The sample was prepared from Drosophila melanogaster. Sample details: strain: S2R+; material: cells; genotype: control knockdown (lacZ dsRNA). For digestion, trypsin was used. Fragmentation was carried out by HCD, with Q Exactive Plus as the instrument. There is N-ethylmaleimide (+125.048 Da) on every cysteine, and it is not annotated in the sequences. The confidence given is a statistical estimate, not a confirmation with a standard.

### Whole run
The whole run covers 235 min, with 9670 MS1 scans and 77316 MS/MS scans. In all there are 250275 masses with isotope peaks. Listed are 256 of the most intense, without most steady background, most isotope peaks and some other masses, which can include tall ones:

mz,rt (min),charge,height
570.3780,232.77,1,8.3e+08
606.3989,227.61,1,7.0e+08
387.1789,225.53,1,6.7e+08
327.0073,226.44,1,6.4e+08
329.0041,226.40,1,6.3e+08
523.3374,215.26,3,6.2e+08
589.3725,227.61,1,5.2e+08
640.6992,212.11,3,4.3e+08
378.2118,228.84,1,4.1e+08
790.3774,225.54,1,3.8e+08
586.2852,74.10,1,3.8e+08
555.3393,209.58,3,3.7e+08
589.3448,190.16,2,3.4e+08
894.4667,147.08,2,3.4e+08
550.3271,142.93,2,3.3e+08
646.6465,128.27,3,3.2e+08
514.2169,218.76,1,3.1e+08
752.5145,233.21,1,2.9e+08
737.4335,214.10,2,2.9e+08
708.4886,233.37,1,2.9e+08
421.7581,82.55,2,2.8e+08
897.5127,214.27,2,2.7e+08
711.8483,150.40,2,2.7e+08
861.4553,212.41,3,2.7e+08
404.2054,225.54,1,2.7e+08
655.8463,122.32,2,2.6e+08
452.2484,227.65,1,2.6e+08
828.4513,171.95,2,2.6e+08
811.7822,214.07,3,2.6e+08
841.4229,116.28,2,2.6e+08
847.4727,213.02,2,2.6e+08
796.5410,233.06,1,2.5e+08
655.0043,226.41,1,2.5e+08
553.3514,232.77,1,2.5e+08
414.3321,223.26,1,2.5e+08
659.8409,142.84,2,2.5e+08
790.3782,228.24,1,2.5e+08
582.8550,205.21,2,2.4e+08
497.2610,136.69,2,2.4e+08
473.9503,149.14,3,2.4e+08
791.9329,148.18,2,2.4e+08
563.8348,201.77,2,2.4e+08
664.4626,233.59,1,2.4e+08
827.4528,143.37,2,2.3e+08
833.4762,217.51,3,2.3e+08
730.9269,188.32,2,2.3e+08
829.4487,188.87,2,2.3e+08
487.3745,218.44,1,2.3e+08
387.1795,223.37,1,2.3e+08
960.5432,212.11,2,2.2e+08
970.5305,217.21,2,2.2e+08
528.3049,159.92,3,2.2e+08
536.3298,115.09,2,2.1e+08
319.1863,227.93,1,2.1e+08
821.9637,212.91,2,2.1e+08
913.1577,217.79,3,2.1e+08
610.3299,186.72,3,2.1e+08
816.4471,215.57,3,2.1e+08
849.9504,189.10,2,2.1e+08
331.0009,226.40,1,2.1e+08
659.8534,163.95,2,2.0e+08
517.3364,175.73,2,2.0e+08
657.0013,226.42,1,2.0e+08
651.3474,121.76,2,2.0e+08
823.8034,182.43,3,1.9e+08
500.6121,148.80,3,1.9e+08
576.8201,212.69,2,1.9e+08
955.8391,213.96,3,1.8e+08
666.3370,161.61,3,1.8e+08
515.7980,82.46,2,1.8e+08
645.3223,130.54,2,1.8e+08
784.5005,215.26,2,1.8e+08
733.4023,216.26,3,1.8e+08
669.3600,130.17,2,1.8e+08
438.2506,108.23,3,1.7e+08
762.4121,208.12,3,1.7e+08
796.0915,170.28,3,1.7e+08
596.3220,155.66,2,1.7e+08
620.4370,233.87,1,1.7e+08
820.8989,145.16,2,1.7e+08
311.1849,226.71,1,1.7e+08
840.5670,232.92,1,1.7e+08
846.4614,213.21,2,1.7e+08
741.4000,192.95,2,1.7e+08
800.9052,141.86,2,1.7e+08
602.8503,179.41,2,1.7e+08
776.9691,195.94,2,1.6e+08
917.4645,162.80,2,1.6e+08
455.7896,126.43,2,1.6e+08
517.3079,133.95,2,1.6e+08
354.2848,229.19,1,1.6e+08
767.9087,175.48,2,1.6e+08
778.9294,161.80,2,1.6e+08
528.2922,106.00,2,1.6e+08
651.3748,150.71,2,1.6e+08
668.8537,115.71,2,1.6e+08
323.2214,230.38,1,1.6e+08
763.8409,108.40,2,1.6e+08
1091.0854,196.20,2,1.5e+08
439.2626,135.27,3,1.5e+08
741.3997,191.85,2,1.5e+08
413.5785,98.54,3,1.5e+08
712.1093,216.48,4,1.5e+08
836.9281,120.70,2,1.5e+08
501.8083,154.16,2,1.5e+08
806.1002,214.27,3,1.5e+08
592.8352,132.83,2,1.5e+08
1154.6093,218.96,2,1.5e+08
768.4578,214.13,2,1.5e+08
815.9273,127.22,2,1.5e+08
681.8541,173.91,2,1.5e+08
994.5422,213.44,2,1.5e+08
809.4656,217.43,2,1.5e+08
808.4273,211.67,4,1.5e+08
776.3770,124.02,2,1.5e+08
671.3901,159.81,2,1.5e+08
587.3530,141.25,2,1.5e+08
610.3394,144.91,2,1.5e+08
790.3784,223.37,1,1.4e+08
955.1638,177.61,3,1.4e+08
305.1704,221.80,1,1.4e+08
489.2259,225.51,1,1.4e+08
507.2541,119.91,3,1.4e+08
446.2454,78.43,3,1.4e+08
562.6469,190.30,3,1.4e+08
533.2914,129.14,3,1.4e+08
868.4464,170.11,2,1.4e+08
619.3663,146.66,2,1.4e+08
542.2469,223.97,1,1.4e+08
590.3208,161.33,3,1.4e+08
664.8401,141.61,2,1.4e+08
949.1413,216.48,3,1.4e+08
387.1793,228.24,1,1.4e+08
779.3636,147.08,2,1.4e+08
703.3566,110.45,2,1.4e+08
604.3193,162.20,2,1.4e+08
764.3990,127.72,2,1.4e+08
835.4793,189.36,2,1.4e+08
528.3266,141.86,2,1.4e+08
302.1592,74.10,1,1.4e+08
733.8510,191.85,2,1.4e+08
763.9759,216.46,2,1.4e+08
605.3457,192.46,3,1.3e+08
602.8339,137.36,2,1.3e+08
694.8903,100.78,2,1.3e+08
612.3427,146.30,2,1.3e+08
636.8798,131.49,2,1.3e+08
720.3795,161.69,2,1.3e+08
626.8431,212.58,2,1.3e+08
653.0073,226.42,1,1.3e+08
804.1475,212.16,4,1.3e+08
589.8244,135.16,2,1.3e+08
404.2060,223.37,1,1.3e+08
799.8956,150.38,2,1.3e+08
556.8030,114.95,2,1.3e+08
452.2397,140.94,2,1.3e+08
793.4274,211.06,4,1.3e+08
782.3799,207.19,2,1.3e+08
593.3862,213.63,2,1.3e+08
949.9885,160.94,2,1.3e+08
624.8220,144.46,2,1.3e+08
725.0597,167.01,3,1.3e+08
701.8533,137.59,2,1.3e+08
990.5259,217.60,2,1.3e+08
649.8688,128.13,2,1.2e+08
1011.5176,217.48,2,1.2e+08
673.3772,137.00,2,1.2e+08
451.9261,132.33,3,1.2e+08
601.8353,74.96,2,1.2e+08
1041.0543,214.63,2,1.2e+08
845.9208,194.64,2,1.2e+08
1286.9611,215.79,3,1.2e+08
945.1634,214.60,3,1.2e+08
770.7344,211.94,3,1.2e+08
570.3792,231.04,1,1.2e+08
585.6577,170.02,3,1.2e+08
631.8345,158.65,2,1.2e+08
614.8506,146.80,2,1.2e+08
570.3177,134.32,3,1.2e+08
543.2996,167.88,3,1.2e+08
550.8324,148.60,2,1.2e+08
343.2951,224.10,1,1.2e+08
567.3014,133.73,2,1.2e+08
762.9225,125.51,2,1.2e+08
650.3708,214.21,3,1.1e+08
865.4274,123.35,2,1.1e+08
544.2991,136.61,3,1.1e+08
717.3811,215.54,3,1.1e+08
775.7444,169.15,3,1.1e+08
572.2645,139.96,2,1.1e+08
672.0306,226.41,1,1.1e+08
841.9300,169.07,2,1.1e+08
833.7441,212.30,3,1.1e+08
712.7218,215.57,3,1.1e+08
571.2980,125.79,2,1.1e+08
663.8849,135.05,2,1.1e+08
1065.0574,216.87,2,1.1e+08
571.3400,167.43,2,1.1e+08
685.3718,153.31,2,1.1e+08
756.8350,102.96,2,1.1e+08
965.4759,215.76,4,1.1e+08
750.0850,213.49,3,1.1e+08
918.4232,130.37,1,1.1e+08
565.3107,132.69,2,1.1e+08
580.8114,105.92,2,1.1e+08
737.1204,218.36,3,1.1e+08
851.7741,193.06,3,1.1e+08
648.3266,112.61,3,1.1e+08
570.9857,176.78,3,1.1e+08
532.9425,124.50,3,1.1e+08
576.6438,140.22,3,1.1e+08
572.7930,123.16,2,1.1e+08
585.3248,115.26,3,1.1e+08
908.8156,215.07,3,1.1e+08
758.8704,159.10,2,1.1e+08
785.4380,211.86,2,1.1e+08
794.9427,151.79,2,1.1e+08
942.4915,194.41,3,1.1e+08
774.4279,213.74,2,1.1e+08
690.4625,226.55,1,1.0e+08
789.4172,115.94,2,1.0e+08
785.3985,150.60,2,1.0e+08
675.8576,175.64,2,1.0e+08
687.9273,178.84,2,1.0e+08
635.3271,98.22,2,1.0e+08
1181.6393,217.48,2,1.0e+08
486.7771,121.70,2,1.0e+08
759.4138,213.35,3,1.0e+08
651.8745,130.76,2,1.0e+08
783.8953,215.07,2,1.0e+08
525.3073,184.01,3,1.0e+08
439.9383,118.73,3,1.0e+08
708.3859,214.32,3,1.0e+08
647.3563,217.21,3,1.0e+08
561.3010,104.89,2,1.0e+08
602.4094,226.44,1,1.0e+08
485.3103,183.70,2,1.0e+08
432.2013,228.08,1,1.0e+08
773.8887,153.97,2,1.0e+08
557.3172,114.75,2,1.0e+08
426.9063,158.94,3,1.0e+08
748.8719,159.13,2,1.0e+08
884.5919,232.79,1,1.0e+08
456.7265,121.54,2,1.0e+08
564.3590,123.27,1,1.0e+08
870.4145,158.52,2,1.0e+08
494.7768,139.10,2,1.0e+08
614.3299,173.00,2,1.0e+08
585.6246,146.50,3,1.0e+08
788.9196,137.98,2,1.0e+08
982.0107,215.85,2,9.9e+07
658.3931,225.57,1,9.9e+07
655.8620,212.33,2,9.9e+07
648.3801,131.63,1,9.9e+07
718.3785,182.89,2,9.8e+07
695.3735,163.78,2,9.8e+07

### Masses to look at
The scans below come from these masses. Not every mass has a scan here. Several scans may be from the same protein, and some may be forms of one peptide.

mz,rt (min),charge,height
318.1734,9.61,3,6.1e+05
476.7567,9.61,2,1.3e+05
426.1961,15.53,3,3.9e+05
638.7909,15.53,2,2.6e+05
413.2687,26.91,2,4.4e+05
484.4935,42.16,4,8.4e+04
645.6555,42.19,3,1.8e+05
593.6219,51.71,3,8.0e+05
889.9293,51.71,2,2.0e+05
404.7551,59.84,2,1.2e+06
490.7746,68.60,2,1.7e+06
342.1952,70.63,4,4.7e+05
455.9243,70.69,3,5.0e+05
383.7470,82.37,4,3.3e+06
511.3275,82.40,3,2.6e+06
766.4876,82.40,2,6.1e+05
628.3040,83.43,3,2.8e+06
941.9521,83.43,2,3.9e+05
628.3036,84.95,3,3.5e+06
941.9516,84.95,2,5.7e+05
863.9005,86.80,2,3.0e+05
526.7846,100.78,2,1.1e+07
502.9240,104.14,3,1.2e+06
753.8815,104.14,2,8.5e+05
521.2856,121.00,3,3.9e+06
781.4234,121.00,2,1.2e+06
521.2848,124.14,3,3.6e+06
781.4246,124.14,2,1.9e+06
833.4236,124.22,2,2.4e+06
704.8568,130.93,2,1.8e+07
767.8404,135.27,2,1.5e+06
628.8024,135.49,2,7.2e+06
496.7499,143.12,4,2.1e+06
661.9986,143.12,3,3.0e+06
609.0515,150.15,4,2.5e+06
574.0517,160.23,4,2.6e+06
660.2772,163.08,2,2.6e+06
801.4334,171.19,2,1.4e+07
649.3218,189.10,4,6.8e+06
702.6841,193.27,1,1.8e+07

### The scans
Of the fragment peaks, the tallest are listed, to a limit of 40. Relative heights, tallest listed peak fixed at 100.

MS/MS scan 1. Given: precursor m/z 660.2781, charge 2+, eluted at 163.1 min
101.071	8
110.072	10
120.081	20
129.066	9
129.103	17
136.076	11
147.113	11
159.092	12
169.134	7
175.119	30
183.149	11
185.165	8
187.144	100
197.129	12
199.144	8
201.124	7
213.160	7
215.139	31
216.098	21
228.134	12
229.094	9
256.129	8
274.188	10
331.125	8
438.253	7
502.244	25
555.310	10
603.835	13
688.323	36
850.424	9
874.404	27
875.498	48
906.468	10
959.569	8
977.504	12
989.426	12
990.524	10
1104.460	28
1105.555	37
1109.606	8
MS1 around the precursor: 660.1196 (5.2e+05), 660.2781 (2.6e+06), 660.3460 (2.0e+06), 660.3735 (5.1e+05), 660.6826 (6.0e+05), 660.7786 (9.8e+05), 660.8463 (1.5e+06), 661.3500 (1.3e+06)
What each peak is:
175.119  y1
274.188  y2
502.244  y3
688.323  y4
874.404  y5
989.426  y6
1104.460  y7
216.098  b2
331.125  b3
159.092  imm. W
Proposed sequence: TNDDWWCVR
Probability correct: 99%
From: Karst, isoform E (kst, A8JNJ6)

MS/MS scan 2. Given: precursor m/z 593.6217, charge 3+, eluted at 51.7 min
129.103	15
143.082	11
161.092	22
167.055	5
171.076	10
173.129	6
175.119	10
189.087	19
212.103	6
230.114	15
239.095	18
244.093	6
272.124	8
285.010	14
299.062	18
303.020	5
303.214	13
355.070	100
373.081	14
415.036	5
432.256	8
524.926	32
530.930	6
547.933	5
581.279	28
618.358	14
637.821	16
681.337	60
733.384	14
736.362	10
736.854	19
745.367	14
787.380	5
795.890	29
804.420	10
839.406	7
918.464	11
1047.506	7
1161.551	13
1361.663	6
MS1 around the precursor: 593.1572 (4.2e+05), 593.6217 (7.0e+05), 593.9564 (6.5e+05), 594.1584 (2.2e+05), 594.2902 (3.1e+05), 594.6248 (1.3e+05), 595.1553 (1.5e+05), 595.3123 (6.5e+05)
What each peak is:
175.119  y1
303.214  y2
432.256  y3
618.358  y5
733.384  y6
804.420  y7
918.464  y8
1047.506  y9
1161.551  y10
581.279  y10++
637.821  y11++
1361.663  y12
681.337  y12++
745.367  y13++
795.890  y14++
530.930  y14+++
839.406  y15++
189.087  b2
736.362  y13-H2O++
736.854  y13-NH3++
171.076  b2-H2O
272.124  b3-H2O
161.092  a2
212.103  int. TQ-H2O
230.114  int. TQ
244.093  int. NE
Proposed sequence: TSTQSINENADSVEKR
Probability correct: 99%
From: Karst, isoform E (kst, A8JNJ6)

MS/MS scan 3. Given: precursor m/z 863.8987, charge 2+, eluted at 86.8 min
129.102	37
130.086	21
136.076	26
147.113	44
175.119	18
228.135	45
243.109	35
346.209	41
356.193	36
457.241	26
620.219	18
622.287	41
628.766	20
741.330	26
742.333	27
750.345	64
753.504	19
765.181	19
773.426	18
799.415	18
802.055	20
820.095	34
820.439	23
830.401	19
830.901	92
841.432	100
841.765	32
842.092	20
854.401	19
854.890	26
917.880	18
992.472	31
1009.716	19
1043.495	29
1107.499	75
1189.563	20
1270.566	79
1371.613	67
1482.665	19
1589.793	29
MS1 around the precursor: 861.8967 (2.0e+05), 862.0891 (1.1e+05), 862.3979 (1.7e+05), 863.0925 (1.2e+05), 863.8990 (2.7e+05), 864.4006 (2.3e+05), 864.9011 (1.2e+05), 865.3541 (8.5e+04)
What each peak is:
147.113  y1
346.209  y3
622.287  y5
750.345  y6
992.472  y8
1107.499  y9
1270.566  y10
1371.613  y11
228.135  b2
356.193  b3
457.241  b4
129.102  y1-H2O
130.086  y1-NH3
1043.495  y9-CH4SO
741.330  y12-H2O++
854.890  prec-H2O++
243.109  int. NQ
136.076  imm. Y
Proposed sequence: INQTYDELQEM[Oxidation]AQK
Probability correct: 99%
From: Karst, isoform E (kst, A8JNJ6)

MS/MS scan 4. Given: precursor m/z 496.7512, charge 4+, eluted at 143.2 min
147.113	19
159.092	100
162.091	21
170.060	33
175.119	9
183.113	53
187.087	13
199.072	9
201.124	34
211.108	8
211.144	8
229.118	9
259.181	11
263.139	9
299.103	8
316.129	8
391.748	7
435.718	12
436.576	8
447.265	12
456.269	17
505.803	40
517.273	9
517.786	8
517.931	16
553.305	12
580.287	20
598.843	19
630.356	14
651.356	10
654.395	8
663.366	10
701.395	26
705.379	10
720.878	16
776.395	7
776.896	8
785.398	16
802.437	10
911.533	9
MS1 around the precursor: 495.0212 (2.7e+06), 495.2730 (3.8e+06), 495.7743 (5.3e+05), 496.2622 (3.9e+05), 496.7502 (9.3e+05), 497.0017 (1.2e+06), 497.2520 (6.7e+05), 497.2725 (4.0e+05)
What each peak is:
147.113  y1
654.395  y5
391.748  y6++
911.533  y7
456.269  y7++
505.803  y8++
598.843  y9++
663.366  y10++
720.878  y11++
785.398  y12++
229.118  b2
447.265  y7-H2O++
776.395  y12-H2O++
211.108  b2-H2O
201.124  a2
316.129  int. WE
159.092  imm. W
776.896  y12-H2O++ isotope
Proposed sequence: EVWEDEWVEKLEHKK
Probability correct: 99%
From: Karst, isoform E (kst, A8JNJ6)

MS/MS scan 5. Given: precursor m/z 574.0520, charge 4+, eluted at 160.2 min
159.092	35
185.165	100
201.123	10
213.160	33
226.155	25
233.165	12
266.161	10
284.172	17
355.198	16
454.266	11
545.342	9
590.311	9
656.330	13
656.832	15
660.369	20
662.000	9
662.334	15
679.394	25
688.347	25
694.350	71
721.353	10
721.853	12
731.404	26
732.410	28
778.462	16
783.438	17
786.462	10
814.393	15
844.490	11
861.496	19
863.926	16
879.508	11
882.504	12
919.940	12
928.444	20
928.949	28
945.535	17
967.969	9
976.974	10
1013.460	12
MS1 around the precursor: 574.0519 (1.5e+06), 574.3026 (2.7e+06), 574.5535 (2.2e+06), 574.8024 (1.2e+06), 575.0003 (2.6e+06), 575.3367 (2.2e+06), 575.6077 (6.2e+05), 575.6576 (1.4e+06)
What each peak is:
284.172  y2
783.438  y6
882.504  y7
656.832  y10++
721.353  y11++
814.393  y12++
863.926  y13++
928.444  y14++
662.000  y15+++
694.350  y16+++
213.160  b2
266.161  y2-H2O
590.311  y9-H2O++
919.940  y14-NH3++
185.165  a2
226.155  int. PK
355.198  int. PKE
454.266  int. VPKE
159.092  imm. W
662.334  y15+++ isotope
721.853  y11++ isotope
928.949  y14++ isotope
Proposed sequence: LVPKEVWEDEWVEKLEHK
Probability correct: 99%
From: Karst, isoform E (kst, A8JNJ6)
Likely also present: RLVFYVTLADIKER, charge 3, m/z 575.00; its peaks: y4 545.342, y5 660.369, b5 679.394, y6 731.404, b6 778.462, y7 844.490, b7 879.508, y8 945.535

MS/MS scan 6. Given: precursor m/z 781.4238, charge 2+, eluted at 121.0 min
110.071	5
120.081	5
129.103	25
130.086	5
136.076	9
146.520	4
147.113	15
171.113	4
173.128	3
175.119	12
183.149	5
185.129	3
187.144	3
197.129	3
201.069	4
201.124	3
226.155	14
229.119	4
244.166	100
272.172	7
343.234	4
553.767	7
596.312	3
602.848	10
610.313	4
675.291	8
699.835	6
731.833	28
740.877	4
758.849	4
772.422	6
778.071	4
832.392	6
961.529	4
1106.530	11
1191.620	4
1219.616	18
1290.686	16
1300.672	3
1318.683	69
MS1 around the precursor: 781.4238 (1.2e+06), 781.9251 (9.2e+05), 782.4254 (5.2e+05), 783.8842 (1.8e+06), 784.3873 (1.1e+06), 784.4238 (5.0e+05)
What each peak is:
147.113  y1
244.166  y2
343.234  y3
602.848  y10++
229.119  b2
1106.530  b9
553.767  b9++
1219.616  b10
610.313  b10++
1318.683  b11
129.103  y1-H2O
130.086  y1-NH3
226.155  y2-H2O
1300.672  b11-H2O
201.124  a2
1191.620  a10
1290.686  a11
772.422  prec-H2O++
171.113  int. VA
197.129  int. PV
Proposed sequence: EVEPRPVACIVPK
Probability correct: 99%
From: Karst, isoform E (kst, A8JNJ6)

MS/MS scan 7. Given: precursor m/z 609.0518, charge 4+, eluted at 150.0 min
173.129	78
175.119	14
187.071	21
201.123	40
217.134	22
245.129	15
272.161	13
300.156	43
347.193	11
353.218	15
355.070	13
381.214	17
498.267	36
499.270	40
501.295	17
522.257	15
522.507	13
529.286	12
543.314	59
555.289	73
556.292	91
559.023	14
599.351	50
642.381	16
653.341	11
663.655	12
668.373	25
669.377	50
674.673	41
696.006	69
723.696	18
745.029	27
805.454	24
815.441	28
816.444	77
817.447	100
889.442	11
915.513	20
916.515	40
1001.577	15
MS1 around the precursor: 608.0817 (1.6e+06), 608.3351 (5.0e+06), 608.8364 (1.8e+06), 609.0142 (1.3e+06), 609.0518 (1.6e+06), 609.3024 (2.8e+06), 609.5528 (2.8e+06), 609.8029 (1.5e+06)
What each peak is:
805.454  y7
663.655  y17+++
696.006  y18+++
522.257  y18++++
745.029  y19+++
559.023  y19++++
201.123  b2
916.515  y8-NH3
173.129  a2
522.507  y18++++ isotope
Proposed sequence: SLFPFEGQGMKM[Dioxidation]DKGEVM[Oxidation]LLK
Probability correct: 15%
Other contenders: SLFPFEGQGM[Dioxidation]KMDKGEVM[Oxidation]LLK - 15%
From: Karst, isoform E (kst, A8JNJ6), if the peptide is right

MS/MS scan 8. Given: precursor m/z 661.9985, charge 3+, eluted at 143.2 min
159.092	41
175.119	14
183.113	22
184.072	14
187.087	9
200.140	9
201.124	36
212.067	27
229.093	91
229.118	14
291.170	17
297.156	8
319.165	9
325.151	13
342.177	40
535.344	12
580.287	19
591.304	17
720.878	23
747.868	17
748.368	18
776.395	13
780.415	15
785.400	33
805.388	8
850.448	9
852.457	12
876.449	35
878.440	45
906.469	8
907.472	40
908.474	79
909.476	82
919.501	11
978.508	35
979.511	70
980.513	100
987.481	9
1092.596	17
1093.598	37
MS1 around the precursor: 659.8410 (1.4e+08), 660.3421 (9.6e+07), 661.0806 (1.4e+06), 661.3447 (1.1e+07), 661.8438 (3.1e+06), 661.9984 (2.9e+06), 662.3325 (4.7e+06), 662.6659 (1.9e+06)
The same neutral mass as scan 4, in a different charge state and at about the same time. The peaks in common include scan 4's b2, y11++ and y12++.
What each peak is:
720.878  y11++
785.400  y12++
878.440  y13++
229.118  b2
776.395  y12-H2O++
201.124  a2
159.092  imm. W
Proposed sequence: EVWEDEWVEKLEHKK
Probability correct: 60%
From: Karst, isoform E (kst, A8JNJ6), if the peptide is right

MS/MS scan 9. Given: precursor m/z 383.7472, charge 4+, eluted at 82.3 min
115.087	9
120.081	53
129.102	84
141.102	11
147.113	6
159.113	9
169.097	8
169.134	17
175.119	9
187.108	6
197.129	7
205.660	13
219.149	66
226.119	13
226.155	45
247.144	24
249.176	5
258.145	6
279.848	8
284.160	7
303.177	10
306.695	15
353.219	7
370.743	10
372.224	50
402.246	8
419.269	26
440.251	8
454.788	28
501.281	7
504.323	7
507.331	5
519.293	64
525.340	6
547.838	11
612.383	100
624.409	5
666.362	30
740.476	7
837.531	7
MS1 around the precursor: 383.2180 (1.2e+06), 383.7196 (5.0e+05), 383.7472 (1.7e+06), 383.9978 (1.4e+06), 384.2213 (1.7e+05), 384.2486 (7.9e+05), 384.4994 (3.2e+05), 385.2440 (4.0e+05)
What each peak is:
175.119  y1
303.177  y2
402.246  y3
612.383  y5
306.695  y5++
740.476  y6
370.743  y6++
837.531  y7
419.269  y7++
279.848  y7+++
454.788  y8++
504.323  y9++
547.838  y10++
525.340  b5
624.409  b6
507.331  b5-H2O
258.145  int. SVA
284.160  int. PVS
Proposed sequence: IKPVSVAPKPLVQR
Probability correct: 99%
From: Karst, isoform E (kst, A8JNJ6)

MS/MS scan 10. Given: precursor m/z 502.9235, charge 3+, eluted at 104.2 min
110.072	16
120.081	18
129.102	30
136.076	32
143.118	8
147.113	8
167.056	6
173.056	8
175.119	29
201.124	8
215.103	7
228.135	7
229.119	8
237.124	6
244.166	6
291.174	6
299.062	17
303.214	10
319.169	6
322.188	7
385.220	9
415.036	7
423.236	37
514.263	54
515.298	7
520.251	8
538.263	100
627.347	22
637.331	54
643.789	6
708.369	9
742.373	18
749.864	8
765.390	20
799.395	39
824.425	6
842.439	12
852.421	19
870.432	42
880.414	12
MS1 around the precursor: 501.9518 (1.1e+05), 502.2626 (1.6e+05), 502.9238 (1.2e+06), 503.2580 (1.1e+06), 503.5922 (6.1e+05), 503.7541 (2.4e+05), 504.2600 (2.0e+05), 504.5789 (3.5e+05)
What each peak is:
175.119  y1
322.188  y2
423.236  y3
538.263  y4
637.331  y5
319.169  y5++
708.369  y6
765.390  y7
880.414  y8
385.220  b3
514.263  b4
627.347  b5
742.373  b6
799.395  b7
870.432  b8
520.251  y4-H2O
120.081  b2-NH3++
852.421  b8-H2O
842.439  a8
173.056  int. DG
201.124  int. VE-CO
215.103  int. VD
228.135  int. GAV
229.119  int. VE
Proposed sequence: RVEEIDGAVDTFR
Probability correct: 99%
From: Karst, isoform E (kst, A8JNJ6)

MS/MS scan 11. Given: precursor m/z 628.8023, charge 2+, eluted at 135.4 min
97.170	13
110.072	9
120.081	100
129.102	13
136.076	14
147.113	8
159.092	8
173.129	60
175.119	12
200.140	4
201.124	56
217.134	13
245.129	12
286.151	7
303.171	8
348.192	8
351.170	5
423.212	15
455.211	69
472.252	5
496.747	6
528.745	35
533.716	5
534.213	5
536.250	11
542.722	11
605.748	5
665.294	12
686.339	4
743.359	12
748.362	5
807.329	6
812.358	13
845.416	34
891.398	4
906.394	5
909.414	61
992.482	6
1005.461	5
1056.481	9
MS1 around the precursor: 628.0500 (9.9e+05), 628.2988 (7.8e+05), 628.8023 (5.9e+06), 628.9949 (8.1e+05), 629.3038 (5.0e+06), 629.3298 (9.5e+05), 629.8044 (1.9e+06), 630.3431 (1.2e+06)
What each peak is:
147.113  y1
351.170  y3
536.250  y5
665.294  y6
812.358  y7
909.414  y8
455.211  y8++
1056.481  y9
528.745  y9++
201.124  b2
348.192  b3
129.102  y1-H2O
472.252  y5-CH4SO
748.362  y7-CH4SO
845.416  y8-CH4SO
891.398  y8-H2O
423.212  y8-CH4SO++
992.482  y9-CH4SO
496.747  y9-CH4SO++
173.129  a2
217.134  int. FP-CO
245.129  int. FP
120.081  imm. F
Proposed sequence: SLFPFEGQGM[Oxidation]K
Probability correct: 99%
From: Karst, isoform E (kst, A8JNJ6)

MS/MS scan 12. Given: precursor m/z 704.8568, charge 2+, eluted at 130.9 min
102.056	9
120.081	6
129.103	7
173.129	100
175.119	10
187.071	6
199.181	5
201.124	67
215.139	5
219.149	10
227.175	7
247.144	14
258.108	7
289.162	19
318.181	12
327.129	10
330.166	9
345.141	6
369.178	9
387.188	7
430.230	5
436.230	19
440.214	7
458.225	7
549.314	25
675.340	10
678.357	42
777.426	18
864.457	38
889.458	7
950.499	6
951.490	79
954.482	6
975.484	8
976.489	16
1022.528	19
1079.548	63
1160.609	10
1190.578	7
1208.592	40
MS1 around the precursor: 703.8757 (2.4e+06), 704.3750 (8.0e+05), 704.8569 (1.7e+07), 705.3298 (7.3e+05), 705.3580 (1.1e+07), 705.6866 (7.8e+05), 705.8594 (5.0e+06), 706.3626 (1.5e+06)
What each peak is:
175.119  y1
289.162  y2
436.230  y3
549.314  y4
678.357  y5
777.426  y6
864.457  y7
951.490  y8
1022.528  y9
1079.548  y10
1208.592  y11
201.124  b2
330.166  b3
387.188  b4
458.225  b5
1190.578  y11-H2O
369.178  b4-H2O
440.214  b5-H2O
173.129  a2
430.230  a5
187.071  int. EG
258.108  int. EGA
345.141  int. EGAS
102.056  imm. E
120.081  imm. F
Proposed sequence: SLEGASSVELFNR
Probability correct: 99%
From: Karst, isoform E (kst, A8JNJ6)

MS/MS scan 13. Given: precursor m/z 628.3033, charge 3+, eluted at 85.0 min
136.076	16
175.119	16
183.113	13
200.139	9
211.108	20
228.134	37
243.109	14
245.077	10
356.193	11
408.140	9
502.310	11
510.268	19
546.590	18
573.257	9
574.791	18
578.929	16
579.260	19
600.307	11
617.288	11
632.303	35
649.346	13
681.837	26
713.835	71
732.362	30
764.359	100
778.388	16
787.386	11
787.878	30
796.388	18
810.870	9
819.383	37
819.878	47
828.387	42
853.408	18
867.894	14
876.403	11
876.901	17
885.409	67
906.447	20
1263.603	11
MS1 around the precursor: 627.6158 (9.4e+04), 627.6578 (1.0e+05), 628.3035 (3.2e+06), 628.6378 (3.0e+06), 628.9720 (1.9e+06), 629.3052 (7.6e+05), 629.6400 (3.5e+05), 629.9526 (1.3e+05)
Against scan 3, this peptide measures about 156.11 Da heavier. Shared peaks include scan 3's b2 and b3. Shifted by that mass: that scan's y3 to 502.310 (y4 here), y5 to 778.388 (y6 here), y6 to 906.447 (y7 here), y9 to 1263.603 (y10 here).
What each peak is:
175.119  y1
502.310  y4
649.346  y5
778.388  y6
906.447  y7
510.268  y8++
574.791  y9++
1263.603  y10
632.303  y10++
713.835  y11++
764.359  y12++
828.387  y13++
885.409  y14++
228.134  b2
356.193  b3
600.307  y10-CH4SO++
681.837  y11-CH4SO++
732.362  y12-CH4SO++
796.388  y13-CH4SO++
819.383  y13-H2O++
819.878  y13-NH3++
853.408  y14-CH4SO++
876.403  y14-H2O++
876.901  y14-NH3++
211.108  b2-NH3
200.139  a2
243.109  int. NQ
245.077  int. DE
408.140  int. YDE
136.076  imm. Y
Proposed sequence: INQTYDELQEM[Oxidation]AQKR
Probability correct: 99%
From: Karst, isoform E (kst, A8JNJ6)

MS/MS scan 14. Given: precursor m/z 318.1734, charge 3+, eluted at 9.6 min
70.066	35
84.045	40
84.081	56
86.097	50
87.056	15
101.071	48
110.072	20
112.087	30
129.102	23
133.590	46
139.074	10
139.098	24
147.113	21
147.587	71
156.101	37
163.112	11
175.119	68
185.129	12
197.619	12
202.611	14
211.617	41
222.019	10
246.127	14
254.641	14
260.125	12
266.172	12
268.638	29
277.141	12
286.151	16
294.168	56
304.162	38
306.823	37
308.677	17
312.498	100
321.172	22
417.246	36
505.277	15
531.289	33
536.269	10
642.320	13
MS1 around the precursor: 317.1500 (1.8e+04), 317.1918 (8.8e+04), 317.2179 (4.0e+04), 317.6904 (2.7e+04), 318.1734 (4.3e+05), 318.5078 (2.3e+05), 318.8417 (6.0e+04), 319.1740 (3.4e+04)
What each peak is:
175.119  y1
304.162  y2
417.246  y3
531.289  y4
294.168  b2
147.587  b2++
211.617  b3++
536.269  b4
268.638  b4++
286.151  y2-H2O
642.320  y5-NH3
321.172  y5-H2O++
277.141  b2-NH3
139.074  b2-NH3++
202.611  b3-H2O++
260.125  b4-NH3++
266.172  a2
312.498  prec-NH3+++
84.045  imm. E-H2O
86.097  imm. L/I
87.056  imm. N
101.071  imm. Q
110.072  imm. H
112.087  imm. R-NH3
Proposed sequence: RHQNLER
Probability correct: 99%
From: Karst, isoform E (kst, A8JNJ6)

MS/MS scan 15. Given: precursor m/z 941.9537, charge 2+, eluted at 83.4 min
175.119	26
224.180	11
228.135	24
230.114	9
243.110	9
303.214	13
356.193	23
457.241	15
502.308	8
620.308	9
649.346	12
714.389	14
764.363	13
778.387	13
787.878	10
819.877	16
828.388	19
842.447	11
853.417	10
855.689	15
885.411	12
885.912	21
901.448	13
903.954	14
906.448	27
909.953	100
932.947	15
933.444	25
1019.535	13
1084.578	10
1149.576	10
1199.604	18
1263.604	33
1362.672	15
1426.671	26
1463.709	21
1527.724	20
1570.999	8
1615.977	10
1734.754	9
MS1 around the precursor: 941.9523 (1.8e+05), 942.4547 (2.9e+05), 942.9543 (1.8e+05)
The same neutral mass as scan 13, at another charge, but 2 min earlier. The peaks in common include that scan's y4, y5, y6, y7, y10, y12++, y13++ and y14++.
What each peak is:
175.119  y1
303.214  y2
502.308  y4
649.346  y5
778.387  y6
906.448  y7
1019.535  y8
1263.604  y10
1426.671  y11
1527.724  y12
764.363  y12++
828.388  y13++
885.411  y14++
228.135  b2
356.193  b3
457.241  b4
620.308  b5
714.389  y6-CH4SO
842.447  y7-CH4SO
1084.578  y9-CH4SO
1199.604  y10-CH4SO
1362.672  y11-CH4SO
1463.709  y12-CH4SO
819.877  y13-NH3++
853.417  y14-CH4SO++
909.953  prec-CH4SO++
932.947  prec-H2O++
933.444  prec-NH3++
230.114  int. QT
243.110  int. NQ
885.912  y14++ isotope
Proposed sequence: INQTYDELQEM[Oxidation]AQKR
Probability correct: 99%
From: Karst, isoform E (kst, A8JNJ6)

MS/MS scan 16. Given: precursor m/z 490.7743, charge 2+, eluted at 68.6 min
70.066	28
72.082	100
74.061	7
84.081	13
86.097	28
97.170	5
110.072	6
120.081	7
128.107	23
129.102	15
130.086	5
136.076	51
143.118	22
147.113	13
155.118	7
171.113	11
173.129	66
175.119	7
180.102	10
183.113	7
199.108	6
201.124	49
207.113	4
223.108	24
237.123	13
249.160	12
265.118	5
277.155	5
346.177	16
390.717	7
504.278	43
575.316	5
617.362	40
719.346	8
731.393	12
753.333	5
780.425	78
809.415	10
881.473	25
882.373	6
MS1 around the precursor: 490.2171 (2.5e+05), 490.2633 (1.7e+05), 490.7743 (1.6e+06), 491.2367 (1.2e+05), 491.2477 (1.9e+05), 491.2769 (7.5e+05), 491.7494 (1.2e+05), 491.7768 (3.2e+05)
What each peak is:
147.113  y1
504.278  y5
617.362  y6
780.425  y7
390.717  y7++
881.473  y8
201.124  b2
129.102  y1-H2O
130.086  y1-NH3
183.113  b2-H2O
346.177  b3-H2O
173.129  a2
143.118  int. LG-CO
171.113  int. LG
237.123  int. TY-CO
249.160  int. YL-CO
265.118  int. TY
277.155  int. YL
72.082  imm. V
74.061  imm. T
84.081  imm. K-NH3
86.097  imm. L/I
136.076  imm. Y
Proposed sequence: VTYLGNSVK
Probability correct: 99%
From: Karst, isoform E (kst, A8JNJ6)

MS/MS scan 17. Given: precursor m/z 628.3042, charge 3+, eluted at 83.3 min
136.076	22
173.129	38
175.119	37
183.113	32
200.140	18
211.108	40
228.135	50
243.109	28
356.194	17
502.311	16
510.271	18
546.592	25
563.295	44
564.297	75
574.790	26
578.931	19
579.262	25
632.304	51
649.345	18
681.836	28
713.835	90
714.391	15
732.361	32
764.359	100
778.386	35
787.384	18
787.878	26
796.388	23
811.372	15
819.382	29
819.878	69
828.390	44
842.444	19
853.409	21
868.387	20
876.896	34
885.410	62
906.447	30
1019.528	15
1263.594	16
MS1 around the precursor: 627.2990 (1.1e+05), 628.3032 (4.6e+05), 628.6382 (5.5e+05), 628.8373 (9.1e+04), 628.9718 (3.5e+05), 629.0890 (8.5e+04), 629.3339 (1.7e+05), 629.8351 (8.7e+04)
Same neutral mass as scan 15, in a different charge state and at about the same time. Recurring here: that scan's y5, y6, y7, y8, y10, y12++, y13++ and y14++.
What each peak is:
175.119  y1
502.311  y4
649.345  y5
778.386  y6
906.447  y7
1019.528  y8
510.271  y8++
574.790  y9++
1263.594  y10
632.304  y10++
713.835  y11++
764.359  y12++
828.390  y13++
885.410  y14++
228.135  b2
356.194  b3
714.391  y6-CH4SO
842.444  y7-CH4SO
681.836  y11-CH4SO++
732.361  y12-CH4SO++
796.388  y13-CH4SO++
819.382  y13-H2O++
819.878  y13-NH3++
853.409  y14-CH4SO++
876.896  y14-NH3++
211.108  b2-NH3
200.140  a2
243.109  int. NQ
136.076  imm. Y
Proposed sequence: INQTYDELQEM[Oxidation]AQKR
Probability correct: 99%
From: Karst, isoform E (kst, A8JNJ6)

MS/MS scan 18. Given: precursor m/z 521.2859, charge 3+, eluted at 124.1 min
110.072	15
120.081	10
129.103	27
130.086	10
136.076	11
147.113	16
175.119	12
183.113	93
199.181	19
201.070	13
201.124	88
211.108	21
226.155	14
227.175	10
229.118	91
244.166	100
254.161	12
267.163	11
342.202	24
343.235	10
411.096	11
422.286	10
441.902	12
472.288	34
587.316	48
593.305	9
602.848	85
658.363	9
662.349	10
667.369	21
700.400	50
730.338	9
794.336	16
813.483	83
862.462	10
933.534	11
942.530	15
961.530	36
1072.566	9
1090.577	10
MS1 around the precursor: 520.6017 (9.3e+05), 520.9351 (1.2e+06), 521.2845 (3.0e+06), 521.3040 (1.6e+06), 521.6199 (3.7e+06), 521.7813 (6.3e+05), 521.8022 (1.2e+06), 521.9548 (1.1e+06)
Same neutral mass as scan 6, at another charge, but 3 min later. Recurring here: scan 6's b2, y1, y2, y3 and y10++.
What each peak is:
147.113  y1
244.166  y2
343.235  y3
602.848  y10++
667.369  y11++
229.118  b2
129.103  y1-H2O
130.086  y1-NH3
226.155  y2-H2O
658.363  y11-H2O++
211.108  b2-H2O
593.305  b5-H2O
201.124  a2
254.161  int. PR
Proposed sequence: EVEPRPVACIVPK
Probability correct: 90%
From: Karst, isoform E (kst, A8JNJ6)
Likely also present: VELLDSPIR, charge 2, m/z 521.30; its peaks: y1 175.119, b3 342.202, y4 472.288, y5 587.316, y6 700.400, y7 813.483, y8 942.530

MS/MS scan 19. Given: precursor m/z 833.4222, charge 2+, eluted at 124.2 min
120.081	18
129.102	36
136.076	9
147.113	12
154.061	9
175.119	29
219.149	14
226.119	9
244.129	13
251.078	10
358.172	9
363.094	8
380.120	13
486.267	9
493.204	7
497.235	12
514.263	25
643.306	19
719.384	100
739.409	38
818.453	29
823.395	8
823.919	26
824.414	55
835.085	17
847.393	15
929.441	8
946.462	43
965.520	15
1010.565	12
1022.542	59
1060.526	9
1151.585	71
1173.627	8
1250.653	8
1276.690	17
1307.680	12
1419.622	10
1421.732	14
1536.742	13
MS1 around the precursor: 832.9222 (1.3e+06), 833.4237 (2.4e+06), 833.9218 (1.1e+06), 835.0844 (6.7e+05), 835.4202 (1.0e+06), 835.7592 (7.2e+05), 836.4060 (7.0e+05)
What each peak is:
175.119  y1
719.384  y6
818.453  y7
965.520  y8
1022.542  y9
1151.585  y10
1250.653  y11
1307.680  y12
1536.742  y14
244.129  b2
358.172  b3
514.263  b5
643.306  b6
847.393  b8
946.462  b9
226.119  b2-H2O
497.235  b5-NH3
929.441  b9-NH3
486.267  a5
823.919  prec-H2O++
824.414  prec-NH3++
120.081  imm. F
136.076  imm. Y
Proposed sequence: KDNGVEGFVPANYVR at M+1
Probability correct: 99%
From: Karst, isoform E (kst, A8JNJ6)

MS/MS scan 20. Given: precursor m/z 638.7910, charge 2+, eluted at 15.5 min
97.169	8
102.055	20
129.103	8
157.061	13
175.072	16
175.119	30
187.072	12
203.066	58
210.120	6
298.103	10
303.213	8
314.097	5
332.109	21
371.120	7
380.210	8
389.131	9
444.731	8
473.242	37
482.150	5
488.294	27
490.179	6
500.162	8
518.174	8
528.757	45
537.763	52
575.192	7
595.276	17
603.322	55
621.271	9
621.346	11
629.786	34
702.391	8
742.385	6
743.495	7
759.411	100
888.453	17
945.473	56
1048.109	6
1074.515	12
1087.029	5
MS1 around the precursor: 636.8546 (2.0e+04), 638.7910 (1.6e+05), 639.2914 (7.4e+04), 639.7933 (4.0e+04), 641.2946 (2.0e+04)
What each peak is:
175.119  y1
303.213  y2
488.294  y4
603.322  y5
702.391  y6
759.411  y7
380.210  y7++
888.453  y8
444.731  y8++
945.473  y9
473.242  y9++
1074.515  y10
537.763  y10++
595.276  y11++
203.066  b2
332.109  b3
389.131  b4
518.174  b5
575.192  b6
742.385  y7-NH3
528.757  y10-H2O++
314.097  b3-H2O
371.120  b4-H2O
500.162  b5-H2O
175.072  a2
490.179  a5
629.786  prec-H2O++
187.072  int. EG
102.055  imm. E
Proposed sequence: SDEGEGVDNAKR
Probability correct: 99%
From: Karst, isoform E (kst, A8JNJ6)

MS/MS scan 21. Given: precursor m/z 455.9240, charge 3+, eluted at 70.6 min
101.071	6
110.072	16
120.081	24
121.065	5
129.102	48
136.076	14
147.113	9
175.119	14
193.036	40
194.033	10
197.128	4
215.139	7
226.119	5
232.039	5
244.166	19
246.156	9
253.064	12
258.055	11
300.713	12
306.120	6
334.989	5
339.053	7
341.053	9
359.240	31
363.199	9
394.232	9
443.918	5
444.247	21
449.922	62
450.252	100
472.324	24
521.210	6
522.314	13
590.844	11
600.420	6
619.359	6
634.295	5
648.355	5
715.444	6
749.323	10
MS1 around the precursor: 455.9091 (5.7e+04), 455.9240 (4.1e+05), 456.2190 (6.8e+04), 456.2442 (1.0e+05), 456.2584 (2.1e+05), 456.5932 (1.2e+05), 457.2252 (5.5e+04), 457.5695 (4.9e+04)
What each peak is:
175.119  y1
246.156  y2
359.240  y3
472.324  y4
600.420  y5
300.713  y5++
715.444  y6
522.314  y9++
590.844  y10++
394.232  y10+++
619.359  y11++
306.120  b3-NH3
521.210  b5-NH3
634.295  b6-NH3
749.323  b7-NH3
101.071  a1
449.922  prec-H2O+++
450.252  prec-NH3+++
110.072  imm. H
Proposed sequence: QGHSQLDKIIAR
Probability correct: 99%
From: Karst, isoform E (kst, A8JNJ6)

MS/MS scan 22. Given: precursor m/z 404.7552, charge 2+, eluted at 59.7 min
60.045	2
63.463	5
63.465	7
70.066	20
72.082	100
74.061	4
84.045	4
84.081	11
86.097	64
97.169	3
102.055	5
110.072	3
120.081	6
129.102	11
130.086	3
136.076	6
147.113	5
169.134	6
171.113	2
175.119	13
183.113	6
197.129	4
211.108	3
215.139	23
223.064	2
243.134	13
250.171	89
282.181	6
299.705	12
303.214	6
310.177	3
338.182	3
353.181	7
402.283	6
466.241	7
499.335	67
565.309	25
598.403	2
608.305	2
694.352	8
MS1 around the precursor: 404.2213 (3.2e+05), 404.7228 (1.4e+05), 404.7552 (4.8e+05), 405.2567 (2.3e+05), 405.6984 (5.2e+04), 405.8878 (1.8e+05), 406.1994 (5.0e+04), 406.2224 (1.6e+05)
What each peak is:
175.119  y1
303.214  y2
402.283  y3
499.335  y4
250.171  y4++
598.403  y5
299.705  y5++
211.108  b2
310.177  b3
84.045  a1
183.113  a2
282.181  a3
169.134  int. VP-CO
197.129  int. VP
70.066  imm. P
72.082  imm. V
84.081  imm. K-NH3
Proposed sequence: [Gln->pyro-Glu]-QVVPVKR
Probability correct: 99%
From: Karst, isoform E (kst, A8JNJ6)

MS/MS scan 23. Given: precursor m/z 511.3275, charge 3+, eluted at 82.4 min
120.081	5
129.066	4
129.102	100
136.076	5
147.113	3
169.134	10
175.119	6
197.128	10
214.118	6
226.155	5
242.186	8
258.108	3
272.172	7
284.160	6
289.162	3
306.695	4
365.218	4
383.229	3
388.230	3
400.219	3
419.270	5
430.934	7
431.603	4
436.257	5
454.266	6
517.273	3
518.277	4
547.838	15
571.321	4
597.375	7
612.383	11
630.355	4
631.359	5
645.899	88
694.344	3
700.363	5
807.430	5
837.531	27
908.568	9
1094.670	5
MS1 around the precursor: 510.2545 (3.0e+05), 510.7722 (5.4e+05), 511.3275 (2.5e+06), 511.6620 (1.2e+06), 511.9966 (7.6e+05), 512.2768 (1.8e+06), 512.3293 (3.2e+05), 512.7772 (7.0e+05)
The same neutral mass as scan 9, in a different charge state and at about the same time. The peaks in common include scan 9's y1, y5, y5++, y7, y7++ and y10++.
What each peak is:
175.119  y1
612.383  y5
306.695  y5++
837.531  y7
419.270  y7++
908.568  y8
1094.670  y10
547.838  y10++
597.375  y11++
645.899  y12++
430.934  y12+++
242.186  b2
169.134  int. PV-CO
197.128  int. PV
226.155  int. KP
284.160  int. PVS
383.229  int. PVSV
454.266  int. PVSVA
Proposed sequence: IKPVSVAPKPLVQR
Probability correct: 99%
From: Karst, isoform E (kst, A8JNJ6)

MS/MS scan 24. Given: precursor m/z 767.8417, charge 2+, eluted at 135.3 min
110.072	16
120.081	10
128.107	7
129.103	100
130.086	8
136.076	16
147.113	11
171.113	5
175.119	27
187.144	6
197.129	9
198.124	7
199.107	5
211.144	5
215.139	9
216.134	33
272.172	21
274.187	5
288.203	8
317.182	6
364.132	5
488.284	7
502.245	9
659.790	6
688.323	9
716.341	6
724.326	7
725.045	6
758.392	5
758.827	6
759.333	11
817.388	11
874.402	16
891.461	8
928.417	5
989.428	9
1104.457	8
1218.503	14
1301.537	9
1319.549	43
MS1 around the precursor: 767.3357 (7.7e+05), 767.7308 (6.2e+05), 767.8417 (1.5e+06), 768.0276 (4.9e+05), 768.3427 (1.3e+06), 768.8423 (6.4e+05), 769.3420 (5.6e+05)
Compared with scan 1, the neutral mass is about 215.13 Da heavier. The peaks in common include that scan's y1, y2, y3, y4, y5, y6 and y7.
What each peak is:
175.119  y1
274.187  y2
502.245  y3
688.323  y4
874.402  y5
989.428  y6
1104.457  y7
1218.503  y8
1319.549  y9
724.326  y10++
216.134  b2
317.182  b3
1301.537  y9-H2O
198.124  b2-H2O
199.107  b2-NH3
759.333  prec-NH3++
Proposed sequence: SKTNDDWWCVR
Probability correct: 99%
From: Karst, isoform E (kst, A8JNJ6)

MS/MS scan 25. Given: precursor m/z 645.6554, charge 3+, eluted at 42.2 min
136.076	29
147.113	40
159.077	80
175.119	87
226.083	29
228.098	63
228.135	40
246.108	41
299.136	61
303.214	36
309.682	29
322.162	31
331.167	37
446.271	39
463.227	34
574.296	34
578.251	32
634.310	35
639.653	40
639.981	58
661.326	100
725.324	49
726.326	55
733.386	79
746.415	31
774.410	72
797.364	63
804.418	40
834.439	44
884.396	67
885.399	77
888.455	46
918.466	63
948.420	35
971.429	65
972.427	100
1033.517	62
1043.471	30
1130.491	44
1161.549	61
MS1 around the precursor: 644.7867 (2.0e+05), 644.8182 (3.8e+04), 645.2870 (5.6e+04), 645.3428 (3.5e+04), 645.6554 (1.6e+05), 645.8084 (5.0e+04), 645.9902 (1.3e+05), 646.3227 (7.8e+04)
Compared with scan 2, the neutral mass is about 156.10 Da heavier. Recurring here: that scan's y1, y2, y6, y7, y8 and y10.
What each peak is:
175.119  y1
303.214  y2
309.682  y5++
733.386  y6
804.418  y7
918.466  y8
1161.549  y10
574.296  b5
661.326  b6
331.167  b6++
774.410  b7
888.455  b8
322.162  b6-H2O++
746.415  a7
639.653  prec-H2O+++
639.981  prec-NH3+++
Proposed sequence: RTSTQSINENADSVEKR
Probability correct: 99%
From: Karst, isoform E (kst, A8JNJ6)

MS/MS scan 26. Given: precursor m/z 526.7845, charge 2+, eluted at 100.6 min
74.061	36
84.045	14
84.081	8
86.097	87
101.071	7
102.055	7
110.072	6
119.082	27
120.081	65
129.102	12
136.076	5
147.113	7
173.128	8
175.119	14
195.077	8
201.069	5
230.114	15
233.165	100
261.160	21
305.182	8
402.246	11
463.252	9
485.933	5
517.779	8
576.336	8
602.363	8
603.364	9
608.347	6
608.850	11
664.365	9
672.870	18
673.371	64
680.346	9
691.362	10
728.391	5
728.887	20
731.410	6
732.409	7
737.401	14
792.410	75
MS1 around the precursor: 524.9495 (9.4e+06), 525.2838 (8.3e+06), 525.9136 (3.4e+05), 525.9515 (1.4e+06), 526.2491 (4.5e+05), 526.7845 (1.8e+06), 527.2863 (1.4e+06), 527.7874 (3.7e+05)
What each peak is:
147.113  y1
305.182  y3
463.252  y5
576.336  y6
691.362  y7
792.410  y8
261.160  b2
129.102  y1-H2O
233.165  a2
517.779  prec-H2O++
230.114  int. SAA
74.061  imm. T
84.081  imm. K-NH3
86.097  imm. L/I
120.081  imm. F
Proposed sequence: FITDLSAASK
Probability correct: 99%
From: Karst, isoform E (kst, A8JNJ6)

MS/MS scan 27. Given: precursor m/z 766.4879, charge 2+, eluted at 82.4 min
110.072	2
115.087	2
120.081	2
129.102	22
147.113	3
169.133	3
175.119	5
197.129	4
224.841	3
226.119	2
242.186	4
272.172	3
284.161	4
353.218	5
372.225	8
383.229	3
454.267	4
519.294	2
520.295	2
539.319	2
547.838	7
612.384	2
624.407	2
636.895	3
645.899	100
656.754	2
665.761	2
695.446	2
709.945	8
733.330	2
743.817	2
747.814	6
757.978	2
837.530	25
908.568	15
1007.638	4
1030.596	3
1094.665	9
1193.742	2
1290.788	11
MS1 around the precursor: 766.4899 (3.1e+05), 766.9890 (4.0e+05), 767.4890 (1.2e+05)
Same neutral mass as scan 23, at another charge and at about the same time. Shared peaks include that scan's b2, y1, y5, y7, y8, y10, y10++ and y12++.
What each peak is:
175.119  y1
612.384  y5
837.530  y7
908.568  y8
1007.638  y9
1094.665  y10
547.838  y10++
1193.742  y11
1290.788  y12
645.899  y12++
709.945  y13++
242.186  b2
624.407  b6
695.446  b7
539.319  y10-NH3++
636.895  y12-H2O++
757.978  prec-NH3++
169.133  int. PV-CO
197.129  int. PV
284.161  int. PVS
383.229  int. PVSV
454.267  int. PVSVA
Proposed sequence: IKPVSVAPKPLVQR
Probability correct: 99%
From: Karst, isoform E (kst, A8JNJ6)

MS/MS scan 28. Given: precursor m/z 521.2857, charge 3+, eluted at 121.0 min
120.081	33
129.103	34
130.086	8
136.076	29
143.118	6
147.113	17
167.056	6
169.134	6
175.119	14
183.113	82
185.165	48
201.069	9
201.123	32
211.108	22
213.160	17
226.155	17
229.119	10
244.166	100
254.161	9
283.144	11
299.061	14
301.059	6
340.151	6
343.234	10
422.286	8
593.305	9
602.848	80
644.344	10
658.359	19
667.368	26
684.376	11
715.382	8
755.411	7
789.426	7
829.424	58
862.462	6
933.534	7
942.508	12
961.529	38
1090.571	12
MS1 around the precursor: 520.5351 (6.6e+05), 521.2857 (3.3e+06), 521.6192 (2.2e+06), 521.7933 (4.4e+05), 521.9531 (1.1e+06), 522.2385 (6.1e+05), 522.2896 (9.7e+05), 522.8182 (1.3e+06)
Same precursor as scan 18, but 3 min earlier. Shared peaks include that scan's b2, y1, y2, y3, y10++ and y11++.
What each peak is:
147.113  y1
244.166  y2
343.234  y3
684.376  y5
755.411  y6
602.848  y10++
667.368  y11++
229.119  b2
129.103  y1-H2O
130.086  y1-NH3
226.155  y2-H2O
658.359  y11-H2O++
211.108  b2-H2O
340.151  b3-H2O
593.305  b5-H2O
789.426  b7-H2O
201.123  a2
254.161  int. PR
Proposed sequence: EVEPRPVACIVPK
Probability correct: 99%
From: Karst, isoform E (kst, A8JNJ6)
Likely also present: VLNAVCGLK, charge 2, m/z 521.29; its peaks: b2 213.160, y5 644.344, y6 715.382, y7 829.424, y8 942.508

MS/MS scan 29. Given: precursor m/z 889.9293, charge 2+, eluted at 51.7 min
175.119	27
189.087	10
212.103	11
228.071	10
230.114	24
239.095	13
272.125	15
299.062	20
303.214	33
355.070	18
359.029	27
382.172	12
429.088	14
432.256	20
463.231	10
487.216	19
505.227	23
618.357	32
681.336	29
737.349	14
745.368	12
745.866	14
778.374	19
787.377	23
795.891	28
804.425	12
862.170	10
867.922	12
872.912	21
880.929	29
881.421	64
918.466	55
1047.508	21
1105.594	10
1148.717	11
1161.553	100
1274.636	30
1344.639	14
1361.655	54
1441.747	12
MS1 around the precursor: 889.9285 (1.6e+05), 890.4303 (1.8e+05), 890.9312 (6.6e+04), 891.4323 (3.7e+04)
Same neutral mass as scan 2, at another charge and at about the same time. Recurring here: scan 2's y7, y8, y9, y10, y12, y12++, y13++ and y14++.
What each peak is:
175.119  y1
303.214  y2
432.256  y3
618.357  y5
804.425  y7
918.466  y8
1047.508  y9
1161.553  y10
1274.636  y11
1361.655  y12
681.336  y12++
745.368  y13++
795.891  y14++
189.087  b2
505.227  b5
1344.639  y12-NH3
787.377  y14-NH3++
272.125  b3-H2O
487.216  b5-H2O
880.929  prec-H2O++
881.421  prec-NH3++
212.103  int. TQ-H2O
230.114  int. TQ
745.866  y13++ isotope
Proposed sequence: TSTQSINENADSVEKR
Probability correct: 99%
From: Karst, isoform E (kst, A8JNJ6)

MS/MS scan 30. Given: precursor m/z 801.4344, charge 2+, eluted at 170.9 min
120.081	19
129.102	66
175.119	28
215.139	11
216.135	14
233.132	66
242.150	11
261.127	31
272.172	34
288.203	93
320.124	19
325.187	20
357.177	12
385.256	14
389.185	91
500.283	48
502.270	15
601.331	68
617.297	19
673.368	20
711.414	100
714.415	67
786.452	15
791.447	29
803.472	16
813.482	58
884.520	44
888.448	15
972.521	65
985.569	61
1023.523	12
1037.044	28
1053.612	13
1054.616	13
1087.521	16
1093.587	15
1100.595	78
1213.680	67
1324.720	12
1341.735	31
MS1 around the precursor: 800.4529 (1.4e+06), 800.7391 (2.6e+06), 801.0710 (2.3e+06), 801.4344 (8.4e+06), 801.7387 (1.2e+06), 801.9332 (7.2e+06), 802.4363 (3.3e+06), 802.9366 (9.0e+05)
What each peak is:
175.119  y1
288.203  y2
500.283  y4
601.331  y5
714.415  y6
813.482  y7
884.520  y8
985.569  y9
1100.595  y10
1213.680  y11
1341.735  y12
261.127  b2
389.185  b3
502.270  b4
617.297  b5
888.448  b8
1324.720  y12-NH3
325.187  b3-CH4SO
233.132  a2
215.139  int. IT
242.150  int. LQ
357.177  int. QLD
Proposed sequence: M[Oxidation]LQLDTAVITPDLR
Probability correct: 99%
From: Karst, isoform E (kst, A8JNJ6)

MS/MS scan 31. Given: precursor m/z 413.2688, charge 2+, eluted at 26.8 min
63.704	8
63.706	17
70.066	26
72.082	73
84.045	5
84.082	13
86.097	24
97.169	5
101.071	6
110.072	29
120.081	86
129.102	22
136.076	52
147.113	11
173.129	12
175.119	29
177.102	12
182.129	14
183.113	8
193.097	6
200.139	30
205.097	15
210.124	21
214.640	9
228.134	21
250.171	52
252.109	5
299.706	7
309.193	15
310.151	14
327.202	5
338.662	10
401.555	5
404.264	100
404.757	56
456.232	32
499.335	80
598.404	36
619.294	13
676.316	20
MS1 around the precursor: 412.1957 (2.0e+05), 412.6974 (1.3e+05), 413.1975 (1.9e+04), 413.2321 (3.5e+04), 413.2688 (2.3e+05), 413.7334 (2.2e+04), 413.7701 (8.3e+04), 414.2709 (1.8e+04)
Against scan 22, the neutral mass is about 17.03 Da heavier. Recurring here: scan 22's y1, y4, y4++, y5 and y5++. Moved by the same mass: scan 22's b2 to 228.134, b3 to 327.202.
What each peak is:
175.119  y1
499.335  y4
250.171  y4++
598.404  y5
299.706  y5++
228.134  b2
327.202  b3
210.124  b2-H2O
309.193  b3-H2O
101.071  a1
200.139  a2
404.264  prec-H2O++
404.757  prec-NH3++
70.066  imm. P
72.082  imm. V
84.045  imm. Q-NH3
84.082  imm. K-NH3
Proposed sequence: QVVPVKR
Probability correct: 75%
From: Karst, isoform E (kst, A8JNJ6), if the peptide is right

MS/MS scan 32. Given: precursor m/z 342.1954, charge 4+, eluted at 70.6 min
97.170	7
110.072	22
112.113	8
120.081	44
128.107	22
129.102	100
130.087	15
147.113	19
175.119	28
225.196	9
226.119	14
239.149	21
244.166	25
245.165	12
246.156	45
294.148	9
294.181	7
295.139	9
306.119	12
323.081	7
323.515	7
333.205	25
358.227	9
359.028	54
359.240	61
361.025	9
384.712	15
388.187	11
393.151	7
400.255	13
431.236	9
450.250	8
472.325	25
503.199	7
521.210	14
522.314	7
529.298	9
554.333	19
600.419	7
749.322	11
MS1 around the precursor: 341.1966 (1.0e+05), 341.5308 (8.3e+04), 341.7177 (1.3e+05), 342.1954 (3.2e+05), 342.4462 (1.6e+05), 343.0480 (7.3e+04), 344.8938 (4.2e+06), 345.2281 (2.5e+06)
Same neutral mass as scan 21, in a different charge state and at about the same time. Recurring here: that scan's y1, y2, y3, y4, y5 and y9++.
What each peak is:
175.119  y1
246.156  y2
359.240  y3
472.325  y4
600.419  y5
358.227  y6++
522.314  y9++
306.119  b3-NH3
393.151  b4-NH3
521.210  b5-NH3
749.322  b7-NH3
110.072  imm. H
Proposed sequence: QGHSQLDKIIAR
Probability correct: 99%
From: Karst, isoform E (kst, A8JNJ6)

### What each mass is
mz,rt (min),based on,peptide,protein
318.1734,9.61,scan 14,RHQNLER,kst
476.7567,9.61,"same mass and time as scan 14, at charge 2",RHQNLER,kst
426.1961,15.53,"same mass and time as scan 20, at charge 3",SDEGEGVDNAKR,kst
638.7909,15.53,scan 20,SDEGEGVDNAKR,kst
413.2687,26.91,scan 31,QVVPVKR (uncertain),"kst, if the peptide is right"
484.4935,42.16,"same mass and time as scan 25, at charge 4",RTSTQSINENADSVEKR,kst
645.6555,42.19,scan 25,RTSTQSINENADSVEKR,kst
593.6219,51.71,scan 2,TSTQSINENADSVEKR,kst
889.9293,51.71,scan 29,TSTQSINENADSVEKR,kst
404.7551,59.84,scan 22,[Gln->pyro-Glu]-QVVPVKR,kst
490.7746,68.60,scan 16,VTYLGNSVK,kst
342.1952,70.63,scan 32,QGHSQLDKIIAR,kst
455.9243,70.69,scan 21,QGHSQLDKIIAR,kst
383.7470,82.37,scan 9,IKPVSVAPKPLVQR,kst
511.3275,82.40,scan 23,IKPVSVAPKPLVQR,kst
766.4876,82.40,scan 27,IKPVSVAPKPLVQR,kst
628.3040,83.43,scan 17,INQTYDELQEM[Oxidation]AQKR,kst
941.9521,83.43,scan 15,INQTYDELQEM[Oxidation]AQKR,kst
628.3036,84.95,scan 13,INQTYDELQEM[Oxidation]AQKR,kst
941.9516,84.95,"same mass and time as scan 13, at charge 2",INQTYDELQEM[Oxidation]AQKR,kst
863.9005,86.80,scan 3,INQTYDELQEM[Oxidation]AQK,kst
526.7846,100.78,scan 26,FITDLSAASK,kst
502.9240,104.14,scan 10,RVEEIDGAVDTFR,kst
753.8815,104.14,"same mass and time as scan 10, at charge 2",RVEEIDGAVDTFR,kst
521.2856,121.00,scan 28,EVEPRPVACIVPK,kst
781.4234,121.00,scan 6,EVEPRPVACIVPK,kst
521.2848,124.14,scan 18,EVEPRPVACIVPK,kst
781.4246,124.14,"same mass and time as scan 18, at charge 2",EVEPRPVACIVPK,kst
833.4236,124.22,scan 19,KDNGVEGFVPANYVR at M+1,kst
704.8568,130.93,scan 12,SLEGASSVELFNR,kst
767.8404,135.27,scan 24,SKTNDDWWCVR,kst
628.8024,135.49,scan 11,SLFPFEGQGM[Oxidation]K,kst
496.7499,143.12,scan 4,EVWEDEWVEKLEHKK,kst
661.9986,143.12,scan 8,EVWEDEWVEKLEHKK (uncertain),"kst, if the peptide is right"
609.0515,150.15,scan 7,SLFPFEGQGMKM[Dioxidation]DKGEVM[Oxidation]LLK (only a guess),"kst, if the peptide is right"
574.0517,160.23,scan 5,LVPKEVWEDEWVEKLEHK,kst
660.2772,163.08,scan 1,TNDDWWCVR,kst
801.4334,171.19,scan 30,M[Oxidation]LQLDTAVITPDLR,kst
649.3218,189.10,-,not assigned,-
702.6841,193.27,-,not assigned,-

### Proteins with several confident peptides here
- Scans 1, 2, 3, 4, 5, 6, 9, 10, 11, 12, 13, 14, 15, 16, 17, 18, 19, 20, 21, 22, 23, 24, 25, 26, 27, 28, 29, 30 and 32: 21 peptides of Karst, isoform E (kst, A8JNJ6). These scans cover residues 859-877, 889-899, 910-948, 966-1003, 1007-1021, 1054-1065, 1070-1092, 1094-1105, 1126-1138, 1151-1164, 1172-1178 and 1190-1198 of its 4337 residues. Scans 7, 8 and 31 may belong here too.